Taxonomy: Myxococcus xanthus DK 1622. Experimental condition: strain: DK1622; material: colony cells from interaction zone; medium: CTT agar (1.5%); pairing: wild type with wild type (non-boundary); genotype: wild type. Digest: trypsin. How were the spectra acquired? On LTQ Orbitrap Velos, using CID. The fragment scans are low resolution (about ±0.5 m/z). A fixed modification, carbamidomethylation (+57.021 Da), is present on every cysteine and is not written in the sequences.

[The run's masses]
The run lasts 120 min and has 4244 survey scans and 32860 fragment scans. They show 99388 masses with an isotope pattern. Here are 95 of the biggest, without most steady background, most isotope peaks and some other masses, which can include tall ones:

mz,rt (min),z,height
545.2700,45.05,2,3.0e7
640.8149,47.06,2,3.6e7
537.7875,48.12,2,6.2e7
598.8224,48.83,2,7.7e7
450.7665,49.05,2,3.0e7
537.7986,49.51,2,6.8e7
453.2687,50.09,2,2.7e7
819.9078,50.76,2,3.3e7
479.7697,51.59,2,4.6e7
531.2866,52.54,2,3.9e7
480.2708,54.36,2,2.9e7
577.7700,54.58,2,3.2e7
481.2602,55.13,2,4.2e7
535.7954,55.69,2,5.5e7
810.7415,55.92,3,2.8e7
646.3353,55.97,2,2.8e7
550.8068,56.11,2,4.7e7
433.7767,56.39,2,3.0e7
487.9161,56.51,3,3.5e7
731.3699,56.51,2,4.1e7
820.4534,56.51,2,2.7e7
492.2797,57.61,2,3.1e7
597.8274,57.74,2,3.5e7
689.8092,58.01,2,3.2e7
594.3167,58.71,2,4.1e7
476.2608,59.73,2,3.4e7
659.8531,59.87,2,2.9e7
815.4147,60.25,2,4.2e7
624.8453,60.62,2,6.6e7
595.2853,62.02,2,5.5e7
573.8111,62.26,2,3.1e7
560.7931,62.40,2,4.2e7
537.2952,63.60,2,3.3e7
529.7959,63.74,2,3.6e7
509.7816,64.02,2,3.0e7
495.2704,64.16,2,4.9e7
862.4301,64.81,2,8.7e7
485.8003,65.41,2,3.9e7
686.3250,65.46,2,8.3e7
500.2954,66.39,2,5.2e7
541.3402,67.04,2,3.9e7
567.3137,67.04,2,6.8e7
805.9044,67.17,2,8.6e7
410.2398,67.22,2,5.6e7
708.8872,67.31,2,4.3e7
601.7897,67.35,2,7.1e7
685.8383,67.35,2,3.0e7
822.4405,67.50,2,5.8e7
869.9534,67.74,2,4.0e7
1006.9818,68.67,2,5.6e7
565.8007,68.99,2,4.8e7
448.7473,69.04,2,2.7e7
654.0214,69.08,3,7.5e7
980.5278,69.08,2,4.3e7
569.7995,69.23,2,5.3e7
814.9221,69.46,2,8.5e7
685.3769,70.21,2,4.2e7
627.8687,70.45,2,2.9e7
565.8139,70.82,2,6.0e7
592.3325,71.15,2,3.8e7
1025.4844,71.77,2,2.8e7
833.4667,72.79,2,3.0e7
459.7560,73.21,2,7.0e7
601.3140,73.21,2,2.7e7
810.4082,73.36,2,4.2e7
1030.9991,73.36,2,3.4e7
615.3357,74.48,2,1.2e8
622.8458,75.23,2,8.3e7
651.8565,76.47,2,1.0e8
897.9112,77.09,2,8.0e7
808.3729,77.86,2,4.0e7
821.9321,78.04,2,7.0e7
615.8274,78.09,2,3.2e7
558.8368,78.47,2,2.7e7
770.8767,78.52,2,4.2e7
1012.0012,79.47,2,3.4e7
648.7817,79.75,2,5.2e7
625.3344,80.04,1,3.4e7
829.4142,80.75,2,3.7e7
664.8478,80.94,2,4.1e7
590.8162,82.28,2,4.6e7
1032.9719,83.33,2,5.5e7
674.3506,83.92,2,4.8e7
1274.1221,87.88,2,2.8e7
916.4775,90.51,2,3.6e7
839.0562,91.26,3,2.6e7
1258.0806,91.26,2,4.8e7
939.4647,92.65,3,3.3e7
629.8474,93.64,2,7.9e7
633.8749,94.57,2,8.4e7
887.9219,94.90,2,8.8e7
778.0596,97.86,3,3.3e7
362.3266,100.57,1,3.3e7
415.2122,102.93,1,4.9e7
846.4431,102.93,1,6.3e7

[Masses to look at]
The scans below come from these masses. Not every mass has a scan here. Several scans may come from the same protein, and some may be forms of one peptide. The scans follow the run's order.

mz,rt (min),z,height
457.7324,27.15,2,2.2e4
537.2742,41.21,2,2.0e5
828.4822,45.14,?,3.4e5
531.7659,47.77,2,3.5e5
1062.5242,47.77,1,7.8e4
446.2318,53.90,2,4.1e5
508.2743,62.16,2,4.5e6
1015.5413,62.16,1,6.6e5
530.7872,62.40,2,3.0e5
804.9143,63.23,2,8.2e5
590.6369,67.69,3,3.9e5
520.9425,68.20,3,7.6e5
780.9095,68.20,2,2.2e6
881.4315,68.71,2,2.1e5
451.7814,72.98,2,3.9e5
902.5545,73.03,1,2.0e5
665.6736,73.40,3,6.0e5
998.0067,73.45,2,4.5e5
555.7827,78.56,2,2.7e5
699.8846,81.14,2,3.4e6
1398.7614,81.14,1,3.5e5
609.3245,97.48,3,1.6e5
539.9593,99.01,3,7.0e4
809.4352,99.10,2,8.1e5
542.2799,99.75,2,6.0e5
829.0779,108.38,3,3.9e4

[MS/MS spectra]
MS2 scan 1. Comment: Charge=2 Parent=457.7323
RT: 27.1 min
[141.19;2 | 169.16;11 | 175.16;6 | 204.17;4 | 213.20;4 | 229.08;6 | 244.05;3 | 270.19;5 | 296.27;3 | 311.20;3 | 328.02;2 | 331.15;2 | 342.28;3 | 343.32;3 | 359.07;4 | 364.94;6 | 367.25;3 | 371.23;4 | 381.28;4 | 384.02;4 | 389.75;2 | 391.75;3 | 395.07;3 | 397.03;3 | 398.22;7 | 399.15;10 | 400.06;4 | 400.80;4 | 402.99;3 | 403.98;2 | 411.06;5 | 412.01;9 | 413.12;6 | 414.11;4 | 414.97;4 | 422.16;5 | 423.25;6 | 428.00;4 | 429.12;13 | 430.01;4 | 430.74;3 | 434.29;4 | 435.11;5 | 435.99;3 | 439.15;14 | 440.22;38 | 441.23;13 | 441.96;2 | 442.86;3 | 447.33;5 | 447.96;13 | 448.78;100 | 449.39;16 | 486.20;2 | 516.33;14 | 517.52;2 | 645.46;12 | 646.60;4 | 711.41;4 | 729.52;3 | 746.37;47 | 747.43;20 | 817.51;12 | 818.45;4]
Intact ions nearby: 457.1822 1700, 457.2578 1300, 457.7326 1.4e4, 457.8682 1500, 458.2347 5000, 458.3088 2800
Fragment ions: y2 +GK at 204.17, y4 +PQ at 429.12, y5 +S at 516.33, y6 +E at 645.46, y7 +T at 746.37, y8 +A at 817.51, b2 +PA at 169.16, b3 +T at 270.19, b4 +E at 399.15, b5 +S at 486.20, b7 +PQ at 711.41, b4-H2O at 381.28, a2 at 141.19, a4 at 371.23, parent-H2O++ at 448.78, y4 isotope at 430.01, y5 isotope at 517.52, y6 isotope at 646.60, y7 isotope at 747.43, y8 isotope at 818.45
Best candidate: PATESPQGK
Certainty: almost certain
Alternatives: none found

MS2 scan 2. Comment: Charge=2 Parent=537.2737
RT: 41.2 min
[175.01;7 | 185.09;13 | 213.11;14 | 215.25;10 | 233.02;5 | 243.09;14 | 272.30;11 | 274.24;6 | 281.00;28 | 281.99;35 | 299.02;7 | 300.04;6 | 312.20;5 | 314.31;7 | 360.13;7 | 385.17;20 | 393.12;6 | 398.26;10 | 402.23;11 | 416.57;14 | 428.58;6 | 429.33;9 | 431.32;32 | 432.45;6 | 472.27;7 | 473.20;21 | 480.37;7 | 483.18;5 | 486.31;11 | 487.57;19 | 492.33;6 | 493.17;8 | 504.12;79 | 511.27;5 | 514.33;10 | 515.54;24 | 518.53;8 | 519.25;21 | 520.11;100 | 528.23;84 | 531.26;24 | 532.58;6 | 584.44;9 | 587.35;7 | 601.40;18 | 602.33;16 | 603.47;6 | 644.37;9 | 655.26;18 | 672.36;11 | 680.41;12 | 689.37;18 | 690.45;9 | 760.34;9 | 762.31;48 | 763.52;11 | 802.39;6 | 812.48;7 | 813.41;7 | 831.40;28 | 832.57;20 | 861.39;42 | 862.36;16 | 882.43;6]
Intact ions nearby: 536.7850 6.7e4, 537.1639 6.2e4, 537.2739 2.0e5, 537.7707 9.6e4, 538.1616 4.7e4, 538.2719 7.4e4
Fragment ions: y1 +R at 175.01, y2 +P at 272.30, y6 at 602.33, y7 +C at 762.31, y8 +V at 861.39, y8++ at 431.32, b2 +VL at 213.11, b3 +V at 312.20, b4 +C at 472.27, b5 +D at 587.35, b6 +G at 644.37, b8 +GT at 802.39, b9-NH3 at 882.43, a2 at 185.09, parent-H2O++ at 528.23, y6 isotope at 603.47, y8 isotope at 862.36
Best candidate: VLVCDGGTPR
Certainty: almost certain
Alternatives: none found

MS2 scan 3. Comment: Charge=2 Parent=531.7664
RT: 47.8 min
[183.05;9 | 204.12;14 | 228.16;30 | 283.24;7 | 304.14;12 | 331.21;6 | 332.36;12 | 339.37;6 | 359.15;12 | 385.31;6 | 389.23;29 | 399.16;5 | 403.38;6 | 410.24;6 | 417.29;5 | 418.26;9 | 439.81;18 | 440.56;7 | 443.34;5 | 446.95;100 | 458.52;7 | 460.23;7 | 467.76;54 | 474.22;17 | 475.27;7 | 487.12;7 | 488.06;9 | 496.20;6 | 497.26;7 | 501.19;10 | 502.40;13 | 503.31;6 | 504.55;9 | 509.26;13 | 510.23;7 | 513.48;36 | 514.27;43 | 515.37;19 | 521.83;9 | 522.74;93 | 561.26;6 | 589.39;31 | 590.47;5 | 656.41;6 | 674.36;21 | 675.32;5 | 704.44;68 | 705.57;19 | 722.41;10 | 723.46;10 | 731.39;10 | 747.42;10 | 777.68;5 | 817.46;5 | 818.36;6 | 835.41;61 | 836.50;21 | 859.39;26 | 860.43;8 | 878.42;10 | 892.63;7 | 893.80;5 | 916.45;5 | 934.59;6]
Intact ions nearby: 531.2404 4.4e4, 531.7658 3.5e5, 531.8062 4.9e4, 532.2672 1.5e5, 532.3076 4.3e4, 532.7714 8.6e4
Fragment ions: y2 +GK at 204.12, y3 +Q at 332.36, y4 +G at 389.23, y5 +L at 502.40, y6 +S at 589.39, y7 +D at 704.44, y8 +M at 835.41, y8++ at 418.26, y9 +V at 934.59, y9++ at 467.76, b3 +GAV at 228.16, b4 +M at 359.15, b5 +D at 474.22, b6 +S at 561.26, b7 +L at 674.36, b8 +G at 731.39, b9 +Q at 859.39, y8-H2O at 817.46, y8-NH3 at 818.36, b7-H2O at 656.41, a4 at 331.21, parent-H2O++ at 522.74, b5 isotope at 475.27, y6 isotope at 590.47, b7 isotope at 675.32, y7 isotope at 705.57, y8 isotope at 836.50, b9 isotope at 860.43
Best candidate: GAVMDSLGQGK
Certainty: almost certain
Alternatives: none found

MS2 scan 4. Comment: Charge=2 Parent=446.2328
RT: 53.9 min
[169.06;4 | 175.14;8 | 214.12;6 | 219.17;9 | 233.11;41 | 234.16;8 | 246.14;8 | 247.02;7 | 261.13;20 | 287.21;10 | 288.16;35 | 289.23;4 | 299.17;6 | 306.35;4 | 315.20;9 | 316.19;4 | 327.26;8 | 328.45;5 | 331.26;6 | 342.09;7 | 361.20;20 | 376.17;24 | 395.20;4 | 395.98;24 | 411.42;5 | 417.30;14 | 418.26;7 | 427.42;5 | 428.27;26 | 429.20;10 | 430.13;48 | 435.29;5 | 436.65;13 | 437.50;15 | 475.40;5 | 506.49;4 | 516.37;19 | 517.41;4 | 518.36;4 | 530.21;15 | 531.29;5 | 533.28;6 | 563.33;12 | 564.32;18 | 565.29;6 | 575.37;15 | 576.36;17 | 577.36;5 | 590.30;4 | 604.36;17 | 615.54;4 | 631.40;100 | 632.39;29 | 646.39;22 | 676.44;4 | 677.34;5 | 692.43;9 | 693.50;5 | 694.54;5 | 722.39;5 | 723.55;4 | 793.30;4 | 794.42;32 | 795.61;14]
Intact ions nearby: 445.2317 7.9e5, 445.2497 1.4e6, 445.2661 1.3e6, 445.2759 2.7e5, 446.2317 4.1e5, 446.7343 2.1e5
Fragment ions: y1 +R at 175.14, y2 +L at 288.16, y3 +E at 417.30, y4 +V at 516.37, y5 +D at 631.40, y6 +Y at 794.42, b2 +PY at 261.13, b3 +D at 376.17, b5 +VE at 604.36, a2 at 233.11, parent-H2O++ at 437.50, y4 isotope at 517.41, y5 isotope at 632.39, y6 isotope at 795.61
Best candidate: PYDVELR
Certainty: almost certain
Alternatives: none found

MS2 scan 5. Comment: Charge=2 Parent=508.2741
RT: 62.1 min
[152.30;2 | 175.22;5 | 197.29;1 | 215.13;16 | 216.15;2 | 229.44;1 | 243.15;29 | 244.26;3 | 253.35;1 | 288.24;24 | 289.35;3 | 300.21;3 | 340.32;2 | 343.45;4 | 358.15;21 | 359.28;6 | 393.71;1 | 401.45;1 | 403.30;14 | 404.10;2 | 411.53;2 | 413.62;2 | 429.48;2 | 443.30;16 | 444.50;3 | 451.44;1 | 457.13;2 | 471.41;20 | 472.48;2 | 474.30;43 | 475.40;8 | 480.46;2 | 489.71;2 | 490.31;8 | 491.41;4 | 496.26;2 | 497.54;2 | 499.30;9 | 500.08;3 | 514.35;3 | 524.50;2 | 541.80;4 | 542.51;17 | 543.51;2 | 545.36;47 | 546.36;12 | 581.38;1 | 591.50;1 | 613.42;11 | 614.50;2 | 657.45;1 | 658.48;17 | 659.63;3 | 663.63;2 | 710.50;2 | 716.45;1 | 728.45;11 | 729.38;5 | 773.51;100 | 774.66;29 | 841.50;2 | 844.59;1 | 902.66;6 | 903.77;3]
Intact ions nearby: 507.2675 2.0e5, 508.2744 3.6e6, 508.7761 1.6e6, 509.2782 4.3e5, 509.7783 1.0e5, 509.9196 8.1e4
Fragment ions: y1 +R at 175.22, y2 +I at 288.24, y3 +D at 403.30, y4 +A at 474.30, y5 +A at 545.36, y6 +L at 658.48, y7 +D at 773.51, y8 +E at 902.66, b2 +LE at 243.15, b3 +D at 358.15, b4 +L at 471.41, b5 +A at 542.51, b6 +A at 613.42, b7 +D at 728.45, b8 +I at 841.50, b5-H2O at 524.50, a2 at 215.13, a5 at 514.35, parent-H2O++ at 499.30, b3 isotope at 359.28, y3 isotope at 404.10, b4 isotope at 472.48, y4 isotope at 475.40, b5 isotope at 543.51, y5 isotope at 546.36, b6 isotope at 614.50, y6 isotope at 659.63, b7 isotope at 729.38, y7 isotope at 774.66, y8 isotope at 903.77
Best candidate: LEDLAADIR
Certainty: almost certain
Alternatives: none found

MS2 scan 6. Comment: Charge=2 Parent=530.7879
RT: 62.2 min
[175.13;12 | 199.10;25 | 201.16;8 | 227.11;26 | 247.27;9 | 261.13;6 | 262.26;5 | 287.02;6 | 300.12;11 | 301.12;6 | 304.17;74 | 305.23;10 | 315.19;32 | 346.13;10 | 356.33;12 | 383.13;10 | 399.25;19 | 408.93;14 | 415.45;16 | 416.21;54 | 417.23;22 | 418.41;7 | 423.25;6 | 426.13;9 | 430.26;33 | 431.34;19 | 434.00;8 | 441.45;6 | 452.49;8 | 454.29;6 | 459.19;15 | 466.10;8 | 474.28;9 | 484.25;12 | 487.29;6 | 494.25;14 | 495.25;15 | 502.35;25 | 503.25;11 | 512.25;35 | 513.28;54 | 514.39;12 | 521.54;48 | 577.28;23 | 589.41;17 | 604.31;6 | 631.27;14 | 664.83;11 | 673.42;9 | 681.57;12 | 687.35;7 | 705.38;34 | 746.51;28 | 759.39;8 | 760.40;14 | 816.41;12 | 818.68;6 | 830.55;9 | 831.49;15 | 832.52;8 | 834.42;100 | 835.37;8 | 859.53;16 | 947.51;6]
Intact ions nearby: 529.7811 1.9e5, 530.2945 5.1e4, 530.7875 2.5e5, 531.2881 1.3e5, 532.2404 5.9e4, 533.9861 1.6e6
Fragment ions: y3 +PAK at 315.19, y4 +D at 430.26, y5 +F at 577.28, y6 +Q at 705.38, y7 +E at 834.42, y8 +L at 947.51, y8++ at 474.28, b2 +LL at 227.11, b3 +E at 356.33, b4 +Q at 484.25, b5 +F at 631.27, b6 +D at 746.51, y2-NH3 at 201.16, y6-H2O at 687.35, y7-H2O at 816.41, a2 at 199.10, parent-H2O++ at 521.54, y7 isotope at 835.37
Best candidate: LLEQFDPAK
Certainty: almost certain
Alternatives: none found

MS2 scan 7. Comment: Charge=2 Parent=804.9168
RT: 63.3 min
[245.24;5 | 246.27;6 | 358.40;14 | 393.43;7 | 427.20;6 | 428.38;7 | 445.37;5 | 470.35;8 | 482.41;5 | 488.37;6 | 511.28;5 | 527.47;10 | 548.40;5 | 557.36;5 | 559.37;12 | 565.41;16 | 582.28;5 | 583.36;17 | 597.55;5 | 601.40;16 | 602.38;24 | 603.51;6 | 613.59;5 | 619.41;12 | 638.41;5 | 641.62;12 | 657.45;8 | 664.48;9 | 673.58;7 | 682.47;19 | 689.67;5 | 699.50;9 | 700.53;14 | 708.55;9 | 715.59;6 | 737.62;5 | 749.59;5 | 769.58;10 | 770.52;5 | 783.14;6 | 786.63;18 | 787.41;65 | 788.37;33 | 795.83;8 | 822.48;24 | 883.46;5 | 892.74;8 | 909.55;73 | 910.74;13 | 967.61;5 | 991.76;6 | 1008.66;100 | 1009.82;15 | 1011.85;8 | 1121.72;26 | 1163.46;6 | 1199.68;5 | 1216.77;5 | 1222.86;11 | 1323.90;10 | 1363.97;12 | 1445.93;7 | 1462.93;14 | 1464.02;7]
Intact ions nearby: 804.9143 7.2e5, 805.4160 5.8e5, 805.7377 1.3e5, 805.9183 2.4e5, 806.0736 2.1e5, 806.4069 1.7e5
Fragment ions: y2 +VK at 246.27, y3 +F at 393.43, y6 +NSN at 708.55, y7 +N at 822.48, y8 +S at 909.55, y9 +V at 1008.66, y10 +I at 1121.72, y11 +T at 1222.86, y12 +T at 1323.90, b5 at 488.37, b6 +I at 601.40, b7 +V at 700.53, b8 +S at 787.41, b12 at 1216.77, b13 +F at 1363.97, b14 +V at 1462.93, b5-H2O at 470.35, b6-H2O at 583.36, b7-H2O at 682.47, b8-H2O at 769.58, b9-H2O at 883.46, b12-NH3 at 1199.68, b14-NH3 at 1445.93, b8-H2O isotope at 770.52, b8 isotope at 788.37, y8 isotope at 910.74, y9 isotope at 1009.82, b14 isotope at 1464.02
Best candidate: GEVTTIVSNNSNFVK
Certainty: almost certain
Alternatives: none found

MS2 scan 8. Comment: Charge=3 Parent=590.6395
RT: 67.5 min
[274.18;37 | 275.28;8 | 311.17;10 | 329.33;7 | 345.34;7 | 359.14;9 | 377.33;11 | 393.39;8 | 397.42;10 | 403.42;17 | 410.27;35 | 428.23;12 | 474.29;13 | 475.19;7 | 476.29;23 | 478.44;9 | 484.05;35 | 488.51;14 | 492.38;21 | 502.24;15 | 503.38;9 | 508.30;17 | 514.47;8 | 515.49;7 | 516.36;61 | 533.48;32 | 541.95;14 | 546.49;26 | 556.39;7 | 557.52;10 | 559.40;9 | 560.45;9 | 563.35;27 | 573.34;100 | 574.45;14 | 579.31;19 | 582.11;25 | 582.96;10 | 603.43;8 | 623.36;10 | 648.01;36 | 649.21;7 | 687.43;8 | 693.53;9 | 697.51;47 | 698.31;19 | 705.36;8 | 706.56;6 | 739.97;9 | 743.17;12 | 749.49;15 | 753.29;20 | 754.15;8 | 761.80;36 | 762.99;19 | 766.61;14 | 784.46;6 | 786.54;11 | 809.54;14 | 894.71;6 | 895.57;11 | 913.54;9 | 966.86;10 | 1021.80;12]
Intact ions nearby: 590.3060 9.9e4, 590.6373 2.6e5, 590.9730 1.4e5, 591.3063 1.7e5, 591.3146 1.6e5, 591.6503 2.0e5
Fragment ions: y2 +VR at 274.18, y5 +HPD at 623.36, y8++ +PVF at 484.05, y9++ +V at 533.48, y11++ +ND at 648.01, y12++ +V at 697.51, y13++ +Q at 761.80, y14+++ +T at 541.95, b3 +FTQ at 377.33, b4 +V at 476.29, b6 +ND at 705.36, b3-H2O at 359.14, b5-NH3 at 573.34, b13-H2O++ at 739.97
Best candidate: FTQVNDVPVFHPDVR
Certainty: almost certain
Alternatives: none found

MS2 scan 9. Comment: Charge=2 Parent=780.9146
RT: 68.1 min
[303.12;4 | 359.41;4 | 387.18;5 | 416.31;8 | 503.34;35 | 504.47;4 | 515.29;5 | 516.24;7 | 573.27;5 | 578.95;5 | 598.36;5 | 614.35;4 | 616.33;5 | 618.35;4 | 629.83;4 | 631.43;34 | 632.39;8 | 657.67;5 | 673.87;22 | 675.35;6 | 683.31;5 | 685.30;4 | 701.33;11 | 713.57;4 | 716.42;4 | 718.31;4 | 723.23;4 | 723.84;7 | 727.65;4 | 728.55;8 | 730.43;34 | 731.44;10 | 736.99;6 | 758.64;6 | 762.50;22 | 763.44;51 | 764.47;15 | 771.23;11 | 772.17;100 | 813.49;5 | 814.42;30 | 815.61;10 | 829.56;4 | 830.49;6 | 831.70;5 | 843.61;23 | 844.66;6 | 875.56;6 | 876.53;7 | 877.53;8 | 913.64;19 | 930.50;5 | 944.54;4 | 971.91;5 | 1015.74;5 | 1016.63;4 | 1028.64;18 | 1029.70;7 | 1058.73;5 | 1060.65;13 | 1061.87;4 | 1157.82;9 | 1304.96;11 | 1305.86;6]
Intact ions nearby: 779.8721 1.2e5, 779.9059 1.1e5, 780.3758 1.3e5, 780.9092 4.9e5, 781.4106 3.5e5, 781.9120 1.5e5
Fragment ions: y2 +QR at 303.12, y3 +L at 416.31, y4 +S at 503.34, y5 +Q at 631.43, y6 +V at 730.43, y7 +I at 843.61, y9 +GQ at 1028.64, y10 +E at 1157.82, b6 at 718.31, b8 +IV at 930.50, b9 +Q at 1058.73, y5-NH3 at 614.35, b3-NH3 at 387.18, b4-H2O at 515.29, b4-NH3 at 516.24, b5-NH3 at 573.27, b6-NH3 at 701.33, b7-H2O at 813.49, b7-NH3 at 814.42, b8-NH3 at 913.64, parent-H2O++ at 772.17, y4 isotope at 504.47, y5 isotope at 632.39, y6 isotope at 731.44, b7-NH3 isotope at 815.61, y7 isotope at 844.66, y9 isotope at 1029.70
Best candidate: QQFEGQIVQSLQR
Certainty: almost certain
Alternatives: none found

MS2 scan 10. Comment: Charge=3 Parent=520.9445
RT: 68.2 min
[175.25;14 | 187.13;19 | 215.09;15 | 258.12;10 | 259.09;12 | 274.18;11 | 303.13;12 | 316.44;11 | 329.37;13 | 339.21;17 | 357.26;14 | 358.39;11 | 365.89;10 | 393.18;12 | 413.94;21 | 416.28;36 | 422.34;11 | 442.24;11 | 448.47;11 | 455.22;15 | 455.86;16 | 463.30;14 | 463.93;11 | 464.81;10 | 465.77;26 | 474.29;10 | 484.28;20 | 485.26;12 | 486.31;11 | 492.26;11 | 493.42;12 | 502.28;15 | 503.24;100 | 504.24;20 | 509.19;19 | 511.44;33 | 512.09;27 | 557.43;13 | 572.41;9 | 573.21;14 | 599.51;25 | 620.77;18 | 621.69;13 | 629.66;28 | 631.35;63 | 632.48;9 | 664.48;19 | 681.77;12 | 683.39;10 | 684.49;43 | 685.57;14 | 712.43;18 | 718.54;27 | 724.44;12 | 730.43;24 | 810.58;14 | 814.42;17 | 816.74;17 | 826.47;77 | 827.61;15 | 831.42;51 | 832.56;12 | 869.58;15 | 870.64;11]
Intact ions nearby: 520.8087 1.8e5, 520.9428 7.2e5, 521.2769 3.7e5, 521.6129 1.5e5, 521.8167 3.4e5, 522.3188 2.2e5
The same neutral mass as scan 9, at another charge and at about the same time. Shared peaks include that scan's y2, y3, y4, y5 and y6.
Fragment ions: y1 +R at 175.25, y2 +Q at 303.13, y3 +L at 416.28, y4 +S at 503.24, y5 +Q at 631.35, y6 +V at 730.43, y6++ at 365.89, y7++ +I at 422.34, b7 at 831.42, b8++ +V at 465.77, y7-NH3 at 826.47, b5-NH3 or b10++ at 573.21, y4 isotope at 504.24, y5 isotope at 632.48, y7-NH3 isotope at 827.61, b7 isotope at 832.56
Best candidate: QQFEGQIVQSLQR
Certainty: almost certain
Alternatives: none found

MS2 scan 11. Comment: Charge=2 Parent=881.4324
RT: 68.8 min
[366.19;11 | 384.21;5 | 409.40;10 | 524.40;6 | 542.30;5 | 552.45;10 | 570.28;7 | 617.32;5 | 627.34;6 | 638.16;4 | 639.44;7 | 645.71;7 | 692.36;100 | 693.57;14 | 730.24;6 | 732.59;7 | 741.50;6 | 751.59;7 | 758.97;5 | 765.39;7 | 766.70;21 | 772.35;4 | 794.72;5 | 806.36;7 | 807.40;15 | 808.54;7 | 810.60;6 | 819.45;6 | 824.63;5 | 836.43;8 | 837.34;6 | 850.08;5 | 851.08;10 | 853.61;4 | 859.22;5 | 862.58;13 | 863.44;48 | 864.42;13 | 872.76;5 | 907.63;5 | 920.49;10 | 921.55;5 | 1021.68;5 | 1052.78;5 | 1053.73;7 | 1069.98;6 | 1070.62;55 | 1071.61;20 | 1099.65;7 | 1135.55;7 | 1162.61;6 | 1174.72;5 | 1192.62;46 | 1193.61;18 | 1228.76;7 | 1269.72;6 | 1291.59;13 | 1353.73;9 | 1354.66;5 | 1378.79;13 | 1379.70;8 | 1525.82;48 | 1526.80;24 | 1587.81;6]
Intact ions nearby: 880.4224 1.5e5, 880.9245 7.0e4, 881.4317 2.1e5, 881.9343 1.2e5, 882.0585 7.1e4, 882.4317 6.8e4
Fragment ions: y3 +AYR at 409.40, y4 +D at 524.40, y6 +PA at 692.36, y7 +D at 807.40, y8 +L at 920.49, y9 +T at 1021.68, y10 +N at 1135.55, y11 +G at 1192.62, y12 +V at 1291.59, y13 +S at 1378.79, y14 +F at 1525.82, b3 +HVF at 384.21, b5 +SV at 570.28, b6 +G at 627.34, b7 +N at 741.50, b10 +TLD at 1070.62, b13 +PAD at 1353.73, b15 +AY at 1587.81, y11-H2O at 1174.72, b3-H2O at 366.19, b5-H2O at 552.45, a5 at 542.30, y7 isotope at 808.54, y8 isotope at 921.55, b10 isotope at 1071.61, y11 isotope at 1193.61, b13 isotope at 1354.66, y13 isotope at 1379.70, y14 isotope at 1526.80
Best candidate: HVFSVGNTLDPADAYR
Certainty: almost certain
Alternatives: none found

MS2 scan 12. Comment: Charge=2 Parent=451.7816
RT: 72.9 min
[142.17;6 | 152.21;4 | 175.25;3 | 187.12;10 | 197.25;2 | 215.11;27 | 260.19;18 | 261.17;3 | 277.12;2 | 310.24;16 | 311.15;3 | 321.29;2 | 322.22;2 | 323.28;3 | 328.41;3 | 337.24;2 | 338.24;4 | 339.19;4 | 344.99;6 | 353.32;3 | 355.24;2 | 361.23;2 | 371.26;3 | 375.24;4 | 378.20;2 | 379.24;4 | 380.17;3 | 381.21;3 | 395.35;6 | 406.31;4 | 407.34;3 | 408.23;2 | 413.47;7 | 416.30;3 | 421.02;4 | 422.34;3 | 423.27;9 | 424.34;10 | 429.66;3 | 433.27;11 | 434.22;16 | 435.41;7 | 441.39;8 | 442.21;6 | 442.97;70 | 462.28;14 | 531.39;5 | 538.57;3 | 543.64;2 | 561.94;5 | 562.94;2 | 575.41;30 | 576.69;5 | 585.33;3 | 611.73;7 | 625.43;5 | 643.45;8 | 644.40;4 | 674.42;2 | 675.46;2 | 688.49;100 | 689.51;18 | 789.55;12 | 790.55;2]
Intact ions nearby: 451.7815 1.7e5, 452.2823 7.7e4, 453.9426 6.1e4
Fragment ions: y2 +LK at 260.19, y3 +D at 375.24, y4 +S at 462.28, y5 +L at 575.41, y6 +L at 688.49, y7 +T at 789.55, b2 +LT at 215.11, b3 +L at 328.41, b4 +L at 441.39, b6 +SD at 643.45, b2-H2O at 197.25, b3-H2O at 310.24, b4-H2O at 423.27, b6-H2O at 625.43, a2 at 187.12, parent-H2O++ at 442.97, b6 isotope at 644.40, y6 isotope at 689.51, y7 isotope at 790.55
Best candidate: LTLLSDLK
Certainty: almost certain
Alternatives: none found

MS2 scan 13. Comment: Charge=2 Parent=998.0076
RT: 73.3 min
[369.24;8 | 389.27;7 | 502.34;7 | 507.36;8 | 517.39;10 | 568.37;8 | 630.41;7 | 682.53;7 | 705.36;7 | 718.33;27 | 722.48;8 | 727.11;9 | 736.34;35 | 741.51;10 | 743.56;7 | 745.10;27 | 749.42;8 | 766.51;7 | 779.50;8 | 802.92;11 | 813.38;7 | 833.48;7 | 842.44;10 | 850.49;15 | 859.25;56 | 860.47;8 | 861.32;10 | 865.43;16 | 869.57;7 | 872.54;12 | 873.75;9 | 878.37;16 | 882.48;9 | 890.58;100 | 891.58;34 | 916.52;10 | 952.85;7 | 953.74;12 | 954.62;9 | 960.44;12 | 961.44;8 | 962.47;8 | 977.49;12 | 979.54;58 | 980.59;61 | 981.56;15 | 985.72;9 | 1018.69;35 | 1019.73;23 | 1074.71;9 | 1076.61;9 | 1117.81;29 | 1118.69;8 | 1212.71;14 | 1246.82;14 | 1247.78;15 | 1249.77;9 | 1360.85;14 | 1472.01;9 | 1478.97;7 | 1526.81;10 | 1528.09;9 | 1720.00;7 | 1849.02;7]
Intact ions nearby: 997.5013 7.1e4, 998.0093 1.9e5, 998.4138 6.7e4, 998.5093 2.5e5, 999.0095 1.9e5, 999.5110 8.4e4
Fragment ions: y3 +LEK at 389.27, y4 +Q at 517.39, y5 +L at 630.41, y7 +PY at 890.58, y8 +K at 1018.69, y9 +V at 1117.81, y10 +E at 1246.82, y11 +N at 1360.85, y12++ +Q at 745.10, y14++ +LD at 859.25, b4 at 507.36, b6 +QN at 749.42, b7 +E at 878.37, b8 +V at 977.49, b12 at 1478.97, b14 +QL at 1720.00, b15 +E at 1849.02, y7-H2O at 872.54, b7-NH3 at 861.32, b8-NH3 at 960.44, a7 at 850.49, y7 isotope at 891.58, b8-NH3 isotope at 961.44, y8 isotope at 1019.73, y9 isotope at 1118.69
Best candidate: YDLDQNEVKPYLQLEK
Certainty: almost certain
Alternatives: none found

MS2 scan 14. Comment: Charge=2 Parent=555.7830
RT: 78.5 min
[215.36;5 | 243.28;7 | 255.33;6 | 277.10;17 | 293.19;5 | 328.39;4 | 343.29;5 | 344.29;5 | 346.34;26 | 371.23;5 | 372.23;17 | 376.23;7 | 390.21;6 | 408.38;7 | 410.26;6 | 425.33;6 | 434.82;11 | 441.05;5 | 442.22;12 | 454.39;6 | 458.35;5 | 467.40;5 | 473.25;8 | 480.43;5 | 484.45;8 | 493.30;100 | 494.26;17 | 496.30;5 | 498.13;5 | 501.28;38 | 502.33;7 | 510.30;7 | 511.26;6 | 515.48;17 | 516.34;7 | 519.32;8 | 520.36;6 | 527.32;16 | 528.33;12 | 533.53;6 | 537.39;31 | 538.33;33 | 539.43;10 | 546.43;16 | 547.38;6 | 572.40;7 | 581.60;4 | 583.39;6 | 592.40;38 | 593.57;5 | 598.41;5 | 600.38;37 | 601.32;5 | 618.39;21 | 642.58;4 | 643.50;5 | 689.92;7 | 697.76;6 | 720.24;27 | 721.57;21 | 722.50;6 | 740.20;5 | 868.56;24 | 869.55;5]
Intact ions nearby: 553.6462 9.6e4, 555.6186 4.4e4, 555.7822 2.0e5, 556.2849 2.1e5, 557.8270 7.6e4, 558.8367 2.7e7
Fragment ions: y3 +NGR at 346.34, y4 +F at 493.30, y5 +V at 592.40, y6 +E at 721.57, y7 +F at 868.56, y7++ at 434.82, b2 +EL at 243.28, b3 +F at 390.21, b4 +E at 519.32, b5 +V at 618.39, b3-H2O at 372.23, b4-H2O at 501.28, b5-H2O at 600.38, y4 isotope at 494.26, b4-H2O isotope at 502.33, y5 isotope at 593.57, b5-H2O isotope at 601.32, y6 isotope at 722.50, y7 isotope at 869.55
Best candidate: ELFEVFNGR
Certainty: almost certain
Alternatives: none found

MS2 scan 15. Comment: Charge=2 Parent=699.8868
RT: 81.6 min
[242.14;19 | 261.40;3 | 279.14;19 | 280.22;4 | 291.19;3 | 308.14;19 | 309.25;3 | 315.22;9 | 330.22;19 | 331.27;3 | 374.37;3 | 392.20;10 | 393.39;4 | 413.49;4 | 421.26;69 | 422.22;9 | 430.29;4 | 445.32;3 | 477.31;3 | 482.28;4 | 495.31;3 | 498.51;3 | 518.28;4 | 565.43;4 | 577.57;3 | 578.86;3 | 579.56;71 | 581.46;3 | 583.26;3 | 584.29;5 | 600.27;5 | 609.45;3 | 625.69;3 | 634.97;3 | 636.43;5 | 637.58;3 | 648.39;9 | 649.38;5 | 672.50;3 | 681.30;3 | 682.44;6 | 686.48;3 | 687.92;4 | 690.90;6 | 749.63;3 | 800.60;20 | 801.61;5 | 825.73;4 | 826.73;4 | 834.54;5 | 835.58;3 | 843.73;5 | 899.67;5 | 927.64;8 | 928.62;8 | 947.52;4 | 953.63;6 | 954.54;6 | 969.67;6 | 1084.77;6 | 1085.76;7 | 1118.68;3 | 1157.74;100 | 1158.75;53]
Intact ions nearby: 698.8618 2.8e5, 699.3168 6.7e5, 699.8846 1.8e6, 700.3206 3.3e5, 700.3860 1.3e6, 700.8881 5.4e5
Compared with scan 6, the neutral mass is about 338.20 Da heavier. Shared peaks include scan 6's y3, y4, y5, y7 and y8. Moved by the same mass: scan 6's b2 to 565.43 (b5 here), b5 to 969.67 (b8 here), b6 to 1084.77 (b9 here).
Fragment ions: y3 +PAK at 315.22, y4 +D at 430.29, y5 +F at 577.57, y7 +EQ at 834.54, y8 +L at 947.52, y10 +PL at 1157.74, y10++ at 579.56, b2 +IQ at 242.14, b5 +PLL at 565.43, b8 +EQF at 969.67, b9 +D at 1084.77, y7 isotope at 835.58, y10 isotope at 1158.75
Best candidate: IQPLLEQFDPAK
Certainty: almost certain
Alternatives: none found

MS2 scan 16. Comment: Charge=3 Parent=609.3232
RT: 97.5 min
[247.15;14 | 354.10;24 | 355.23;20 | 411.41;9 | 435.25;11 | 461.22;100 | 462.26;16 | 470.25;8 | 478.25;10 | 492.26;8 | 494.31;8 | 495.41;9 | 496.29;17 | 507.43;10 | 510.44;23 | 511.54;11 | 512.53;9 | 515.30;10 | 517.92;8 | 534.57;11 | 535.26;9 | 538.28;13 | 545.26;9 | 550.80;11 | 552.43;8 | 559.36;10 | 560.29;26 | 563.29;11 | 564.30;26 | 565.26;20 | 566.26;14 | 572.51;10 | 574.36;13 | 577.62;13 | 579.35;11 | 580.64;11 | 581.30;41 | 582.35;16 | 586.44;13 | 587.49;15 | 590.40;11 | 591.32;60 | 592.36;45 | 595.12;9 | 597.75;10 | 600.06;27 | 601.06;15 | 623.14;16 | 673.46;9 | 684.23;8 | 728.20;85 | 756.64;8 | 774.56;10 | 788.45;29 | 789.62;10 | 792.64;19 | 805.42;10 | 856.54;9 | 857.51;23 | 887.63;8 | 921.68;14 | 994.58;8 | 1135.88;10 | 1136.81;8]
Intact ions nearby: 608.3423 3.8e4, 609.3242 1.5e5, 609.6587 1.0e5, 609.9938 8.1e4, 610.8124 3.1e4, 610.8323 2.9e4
Fragment ions: y4 at 461.22, y5 +V at 560.29, y6 +L at 673.46, y7 +D at 788.45, y8 +V at 887.63, y9++ +F at 517.92, y10++ +L at 574.36, y11++ +P at 623.14, y13++ +PL at 728.20, b9++ at 470.25, b11++ +VD at 577.62, b6-H2O at 564.30, y4 isotope at 462.26, y7 isotope at 789.62
Best candidate: QGADPLPLFVDLVPHAH
Certainty: almost certain
Alternatives: none found

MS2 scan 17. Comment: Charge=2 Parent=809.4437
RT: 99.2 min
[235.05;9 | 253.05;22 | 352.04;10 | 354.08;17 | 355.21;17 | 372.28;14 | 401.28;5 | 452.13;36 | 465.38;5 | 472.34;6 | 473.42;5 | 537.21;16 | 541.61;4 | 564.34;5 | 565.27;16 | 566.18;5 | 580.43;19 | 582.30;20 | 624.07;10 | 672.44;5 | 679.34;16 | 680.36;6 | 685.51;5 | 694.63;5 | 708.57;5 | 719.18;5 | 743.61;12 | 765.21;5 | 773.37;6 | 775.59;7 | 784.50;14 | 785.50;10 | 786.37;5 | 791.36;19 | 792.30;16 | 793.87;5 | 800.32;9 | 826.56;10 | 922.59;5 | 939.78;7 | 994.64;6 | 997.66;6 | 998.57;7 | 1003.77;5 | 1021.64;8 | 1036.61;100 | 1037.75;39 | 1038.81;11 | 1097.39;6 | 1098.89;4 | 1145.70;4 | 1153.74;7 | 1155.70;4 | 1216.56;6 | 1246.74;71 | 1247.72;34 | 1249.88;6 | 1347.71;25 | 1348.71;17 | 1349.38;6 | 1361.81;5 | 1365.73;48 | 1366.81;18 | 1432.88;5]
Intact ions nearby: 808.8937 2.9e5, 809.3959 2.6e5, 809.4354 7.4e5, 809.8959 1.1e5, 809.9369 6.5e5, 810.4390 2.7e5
Compared with scan 16, this peptide measures about 208.07 Da lighter. Shifted by that mass, divided by the ion's charge: that scan's y4 to 253.05 (y2 here), y5 to 352.04 (y3 here), y6 to 465.38 (y4 here), y7 to 580.43 (y5 here), y13++ to 624.07 (y11++ here).
Fragment ions: y2 +PH at 253.05, y3 +V at 352.04, y4 +L at 465.38, y5 +D at 580.43, y7 +FV at 826.56, y9 +PL at 1036.61, y11 +PL at 1246.74, y11++ at 624.07, y12 +D at 1361.81, y13 +A at 1432.88, b4 at 372.28, b6 +PL at 582.30, b11 at 1153.74, b13 +LV at 1365.73, y2-H2O at 235.05, b4-H2O at 354.08, b5-NH3 at 452.13, b6-H2O at 564.34, b6-NH3 at 565.27, b8-NH3 at 775.59, b10-NH3 at 1021.64, b13-H2O at 1347.71, y6 or b7 at 679.34, parent-H2O++ at 800.32, b6-NH3 isotope at 566.18, y9 isotope at 1037.75, y11 isotope at 1247.72, b13 isotope at 1366.81
Best candidate: QGADPLPLFVDLVPH
Certainty: highly likely
Alternatives: none found

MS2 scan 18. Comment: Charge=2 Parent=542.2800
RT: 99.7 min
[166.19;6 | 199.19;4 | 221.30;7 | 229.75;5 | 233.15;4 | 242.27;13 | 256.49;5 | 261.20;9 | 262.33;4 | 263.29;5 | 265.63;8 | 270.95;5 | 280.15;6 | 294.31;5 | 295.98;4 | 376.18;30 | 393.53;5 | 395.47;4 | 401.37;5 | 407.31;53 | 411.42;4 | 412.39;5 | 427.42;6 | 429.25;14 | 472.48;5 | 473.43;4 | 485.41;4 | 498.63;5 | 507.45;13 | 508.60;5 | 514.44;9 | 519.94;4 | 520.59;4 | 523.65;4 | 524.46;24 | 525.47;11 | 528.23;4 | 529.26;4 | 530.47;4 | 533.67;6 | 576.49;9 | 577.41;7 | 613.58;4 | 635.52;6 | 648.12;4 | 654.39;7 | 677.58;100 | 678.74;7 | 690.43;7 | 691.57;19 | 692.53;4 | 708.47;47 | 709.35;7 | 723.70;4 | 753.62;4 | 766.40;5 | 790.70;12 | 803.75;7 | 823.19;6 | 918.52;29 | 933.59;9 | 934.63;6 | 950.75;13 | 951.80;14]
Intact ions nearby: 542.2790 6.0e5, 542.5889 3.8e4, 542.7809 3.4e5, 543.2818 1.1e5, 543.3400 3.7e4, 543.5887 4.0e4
Fragment ions: y1 +F at 166.19, y2 +Q at 294.31, y3 +L at 407.31, y6 +PGF at 708.47, b2 +LF at 261.20, b3 +D at 376.18, b6 +PGF at 677.58, b8 +LQ at 918.52, y6-H2O at 690.43, a2 at 233.15, b6 isotope at 678.74, y6 isotope at 709.35
Best candidate: LFDPGFLQF
Certainty: almost certain
Alternatives: none found

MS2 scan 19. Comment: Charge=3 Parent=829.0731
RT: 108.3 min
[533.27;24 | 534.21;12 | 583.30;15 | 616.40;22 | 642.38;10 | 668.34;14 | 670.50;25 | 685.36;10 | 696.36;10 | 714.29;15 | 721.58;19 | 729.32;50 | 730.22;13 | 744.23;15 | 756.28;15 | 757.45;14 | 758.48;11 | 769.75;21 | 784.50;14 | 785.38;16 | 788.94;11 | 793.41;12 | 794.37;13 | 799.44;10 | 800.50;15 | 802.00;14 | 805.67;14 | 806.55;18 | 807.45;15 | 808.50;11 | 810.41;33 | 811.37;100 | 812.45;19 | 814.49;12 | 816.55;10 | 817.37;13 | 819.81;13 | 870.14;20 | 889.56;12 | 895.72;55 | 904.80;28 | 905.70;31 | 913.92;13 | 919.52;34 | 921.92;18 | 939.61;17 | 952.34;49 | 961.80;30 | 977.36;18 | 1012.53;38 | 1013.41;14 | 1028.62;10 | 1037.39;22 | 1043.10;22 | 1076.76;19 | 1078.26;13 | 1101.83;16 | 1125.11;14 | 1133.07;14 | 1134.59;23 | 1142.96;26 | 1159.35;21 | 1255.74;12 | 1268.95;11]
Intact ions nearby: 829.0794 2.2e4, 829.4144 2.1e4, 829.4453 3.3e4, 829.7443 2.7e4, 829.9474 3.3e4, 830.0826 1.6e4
Fragment ions: y5 at 533.27, y6 +H at 670.50, y9 +GLV at 939.61, y17++ at 895.72, y18++ +L at 952.34, y20++ +GL at 1037.39, y21++ +E at 1101.83, y22++ +D at 1159.35, b6 at 583.30, b7 +L at 696.36, b12++ at 616.40, b19++ at 977.36, b9-H2O at 806.55
Best candidate: APDEGLLGAFEMSDIGLVHPGFGR
Certainty: highly likely
Alternatives: none found

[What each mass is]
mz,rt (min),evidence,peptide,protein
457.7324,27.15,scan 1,PATESPQGK,Uncharacterized protein (Q1D4R8)
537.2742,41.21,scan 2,VLVCDGGTPR,Pyridine nucleotide-disulphide oxidoreductase domain protein (Q1DF59)
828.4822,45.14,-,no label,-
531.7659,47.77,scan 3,GAVMDSLGQGK,Uncharacterized protein (Q1D4R8)
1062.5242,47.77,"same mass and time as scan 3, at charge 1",GAVMDSLGQGK,Uncharacterized protein (Q1D4R8)
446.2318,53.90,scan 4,PYDVELR,Pyridine nucleotide-disulphide oxidoreductase domain protein (Q1DF59)
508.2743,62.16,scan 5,LEDLAADIR,Uncharacterized protein (Q1D4R8)
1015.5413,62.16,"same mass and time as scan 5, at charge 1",LEDLAADIR,Uncharacterized protein (Q1D4R8)
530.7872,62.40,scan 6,LLEQFDPAK,Uncharacterized protein (Q1D4R8)
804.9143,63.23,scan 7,GEVTTIVSNNSNFVK,dcp
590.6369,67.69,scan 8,FTQVNDVPVFHPDVR,dcp
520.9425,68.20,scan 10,QQFEGQIVQSLQR,Uncharacterized protein (Q1D4R8)
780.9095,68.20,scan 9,QQFEGQIVQSLQR,Uncharacterized protein (Q1D4R8)
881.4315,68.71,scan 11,HVFSVGNTLDPADAYR,dcp
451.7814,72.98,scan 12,LTLLSDLK,Uncharacterized protein (Q1D4R8)
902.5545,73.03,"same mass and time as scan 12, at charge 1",LTLLSDLK,Uncharacterized protein (Q1D4R8)
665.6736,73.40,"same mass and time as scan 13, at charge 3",YDLDQNEVKPYLQLEK,dcp
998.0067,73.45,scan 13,YDLDQNEVKPYLQLEK,dcp
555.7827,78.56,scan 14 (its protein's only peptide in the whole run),ELFEVFNGR,Dihydrolipoamide acetyltransferase (Q1DB05) (rests on one peptide)
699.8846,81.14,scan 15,IQPLLEQFDPAK,Uncharacterized protein (Q1D4R8)
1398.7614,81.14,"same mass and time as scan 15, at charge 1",IQPLLEQFDPAK,Uncharacterized protein (Q1D4R8)
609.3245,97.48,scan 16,QGADPLPLFVDLVPHAH,Uncharacterized protein (Q1D4R8)
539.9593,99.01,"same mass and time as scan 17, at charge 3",QGADPLPLFVDLVPH,Uncharacterized protein (Q1D4R8)
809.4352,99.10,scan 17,QGADPLPLFVDLVPH,Uncharacterized protein (Q1D4R8)
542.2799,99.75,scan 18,LFDPGFLQF,Uncharacterized protein (Q1D4R8)
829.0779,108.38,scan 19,APDEGLLGAFEMSDIGLVHPGFGR,Uncharacterized protein (Q1D4R8)

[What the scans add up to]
- Scans 1, 3, 5, 6, 9, 10, 12, 15, 16, 17, 18 and 19: 11 peptides of Uncharacterized protein (MXAN_4180, Q1D4R8). These scans cover residues 164-174, 178-186, 217-225, 265-277, 345-361, 363-386, 400-411, 430-438 and 445-452 of its 494 residues.
- Scans 2 and 4: 2 peptides of Pyridine nucleotide-disulphide oxidoreductase domain protein (MXAN_0444, Q1DF59). These scans cover residues 72-81 and 112-118 of its 349 residues.
- Scans 7, 8, 11 and 13: 4 peptides of Peptidyl-dipeptidase Dcp (dcp, Q1DA16). These scans cover residues 393-408, 425-439, 482-496 and 690-705 of its 737 residues.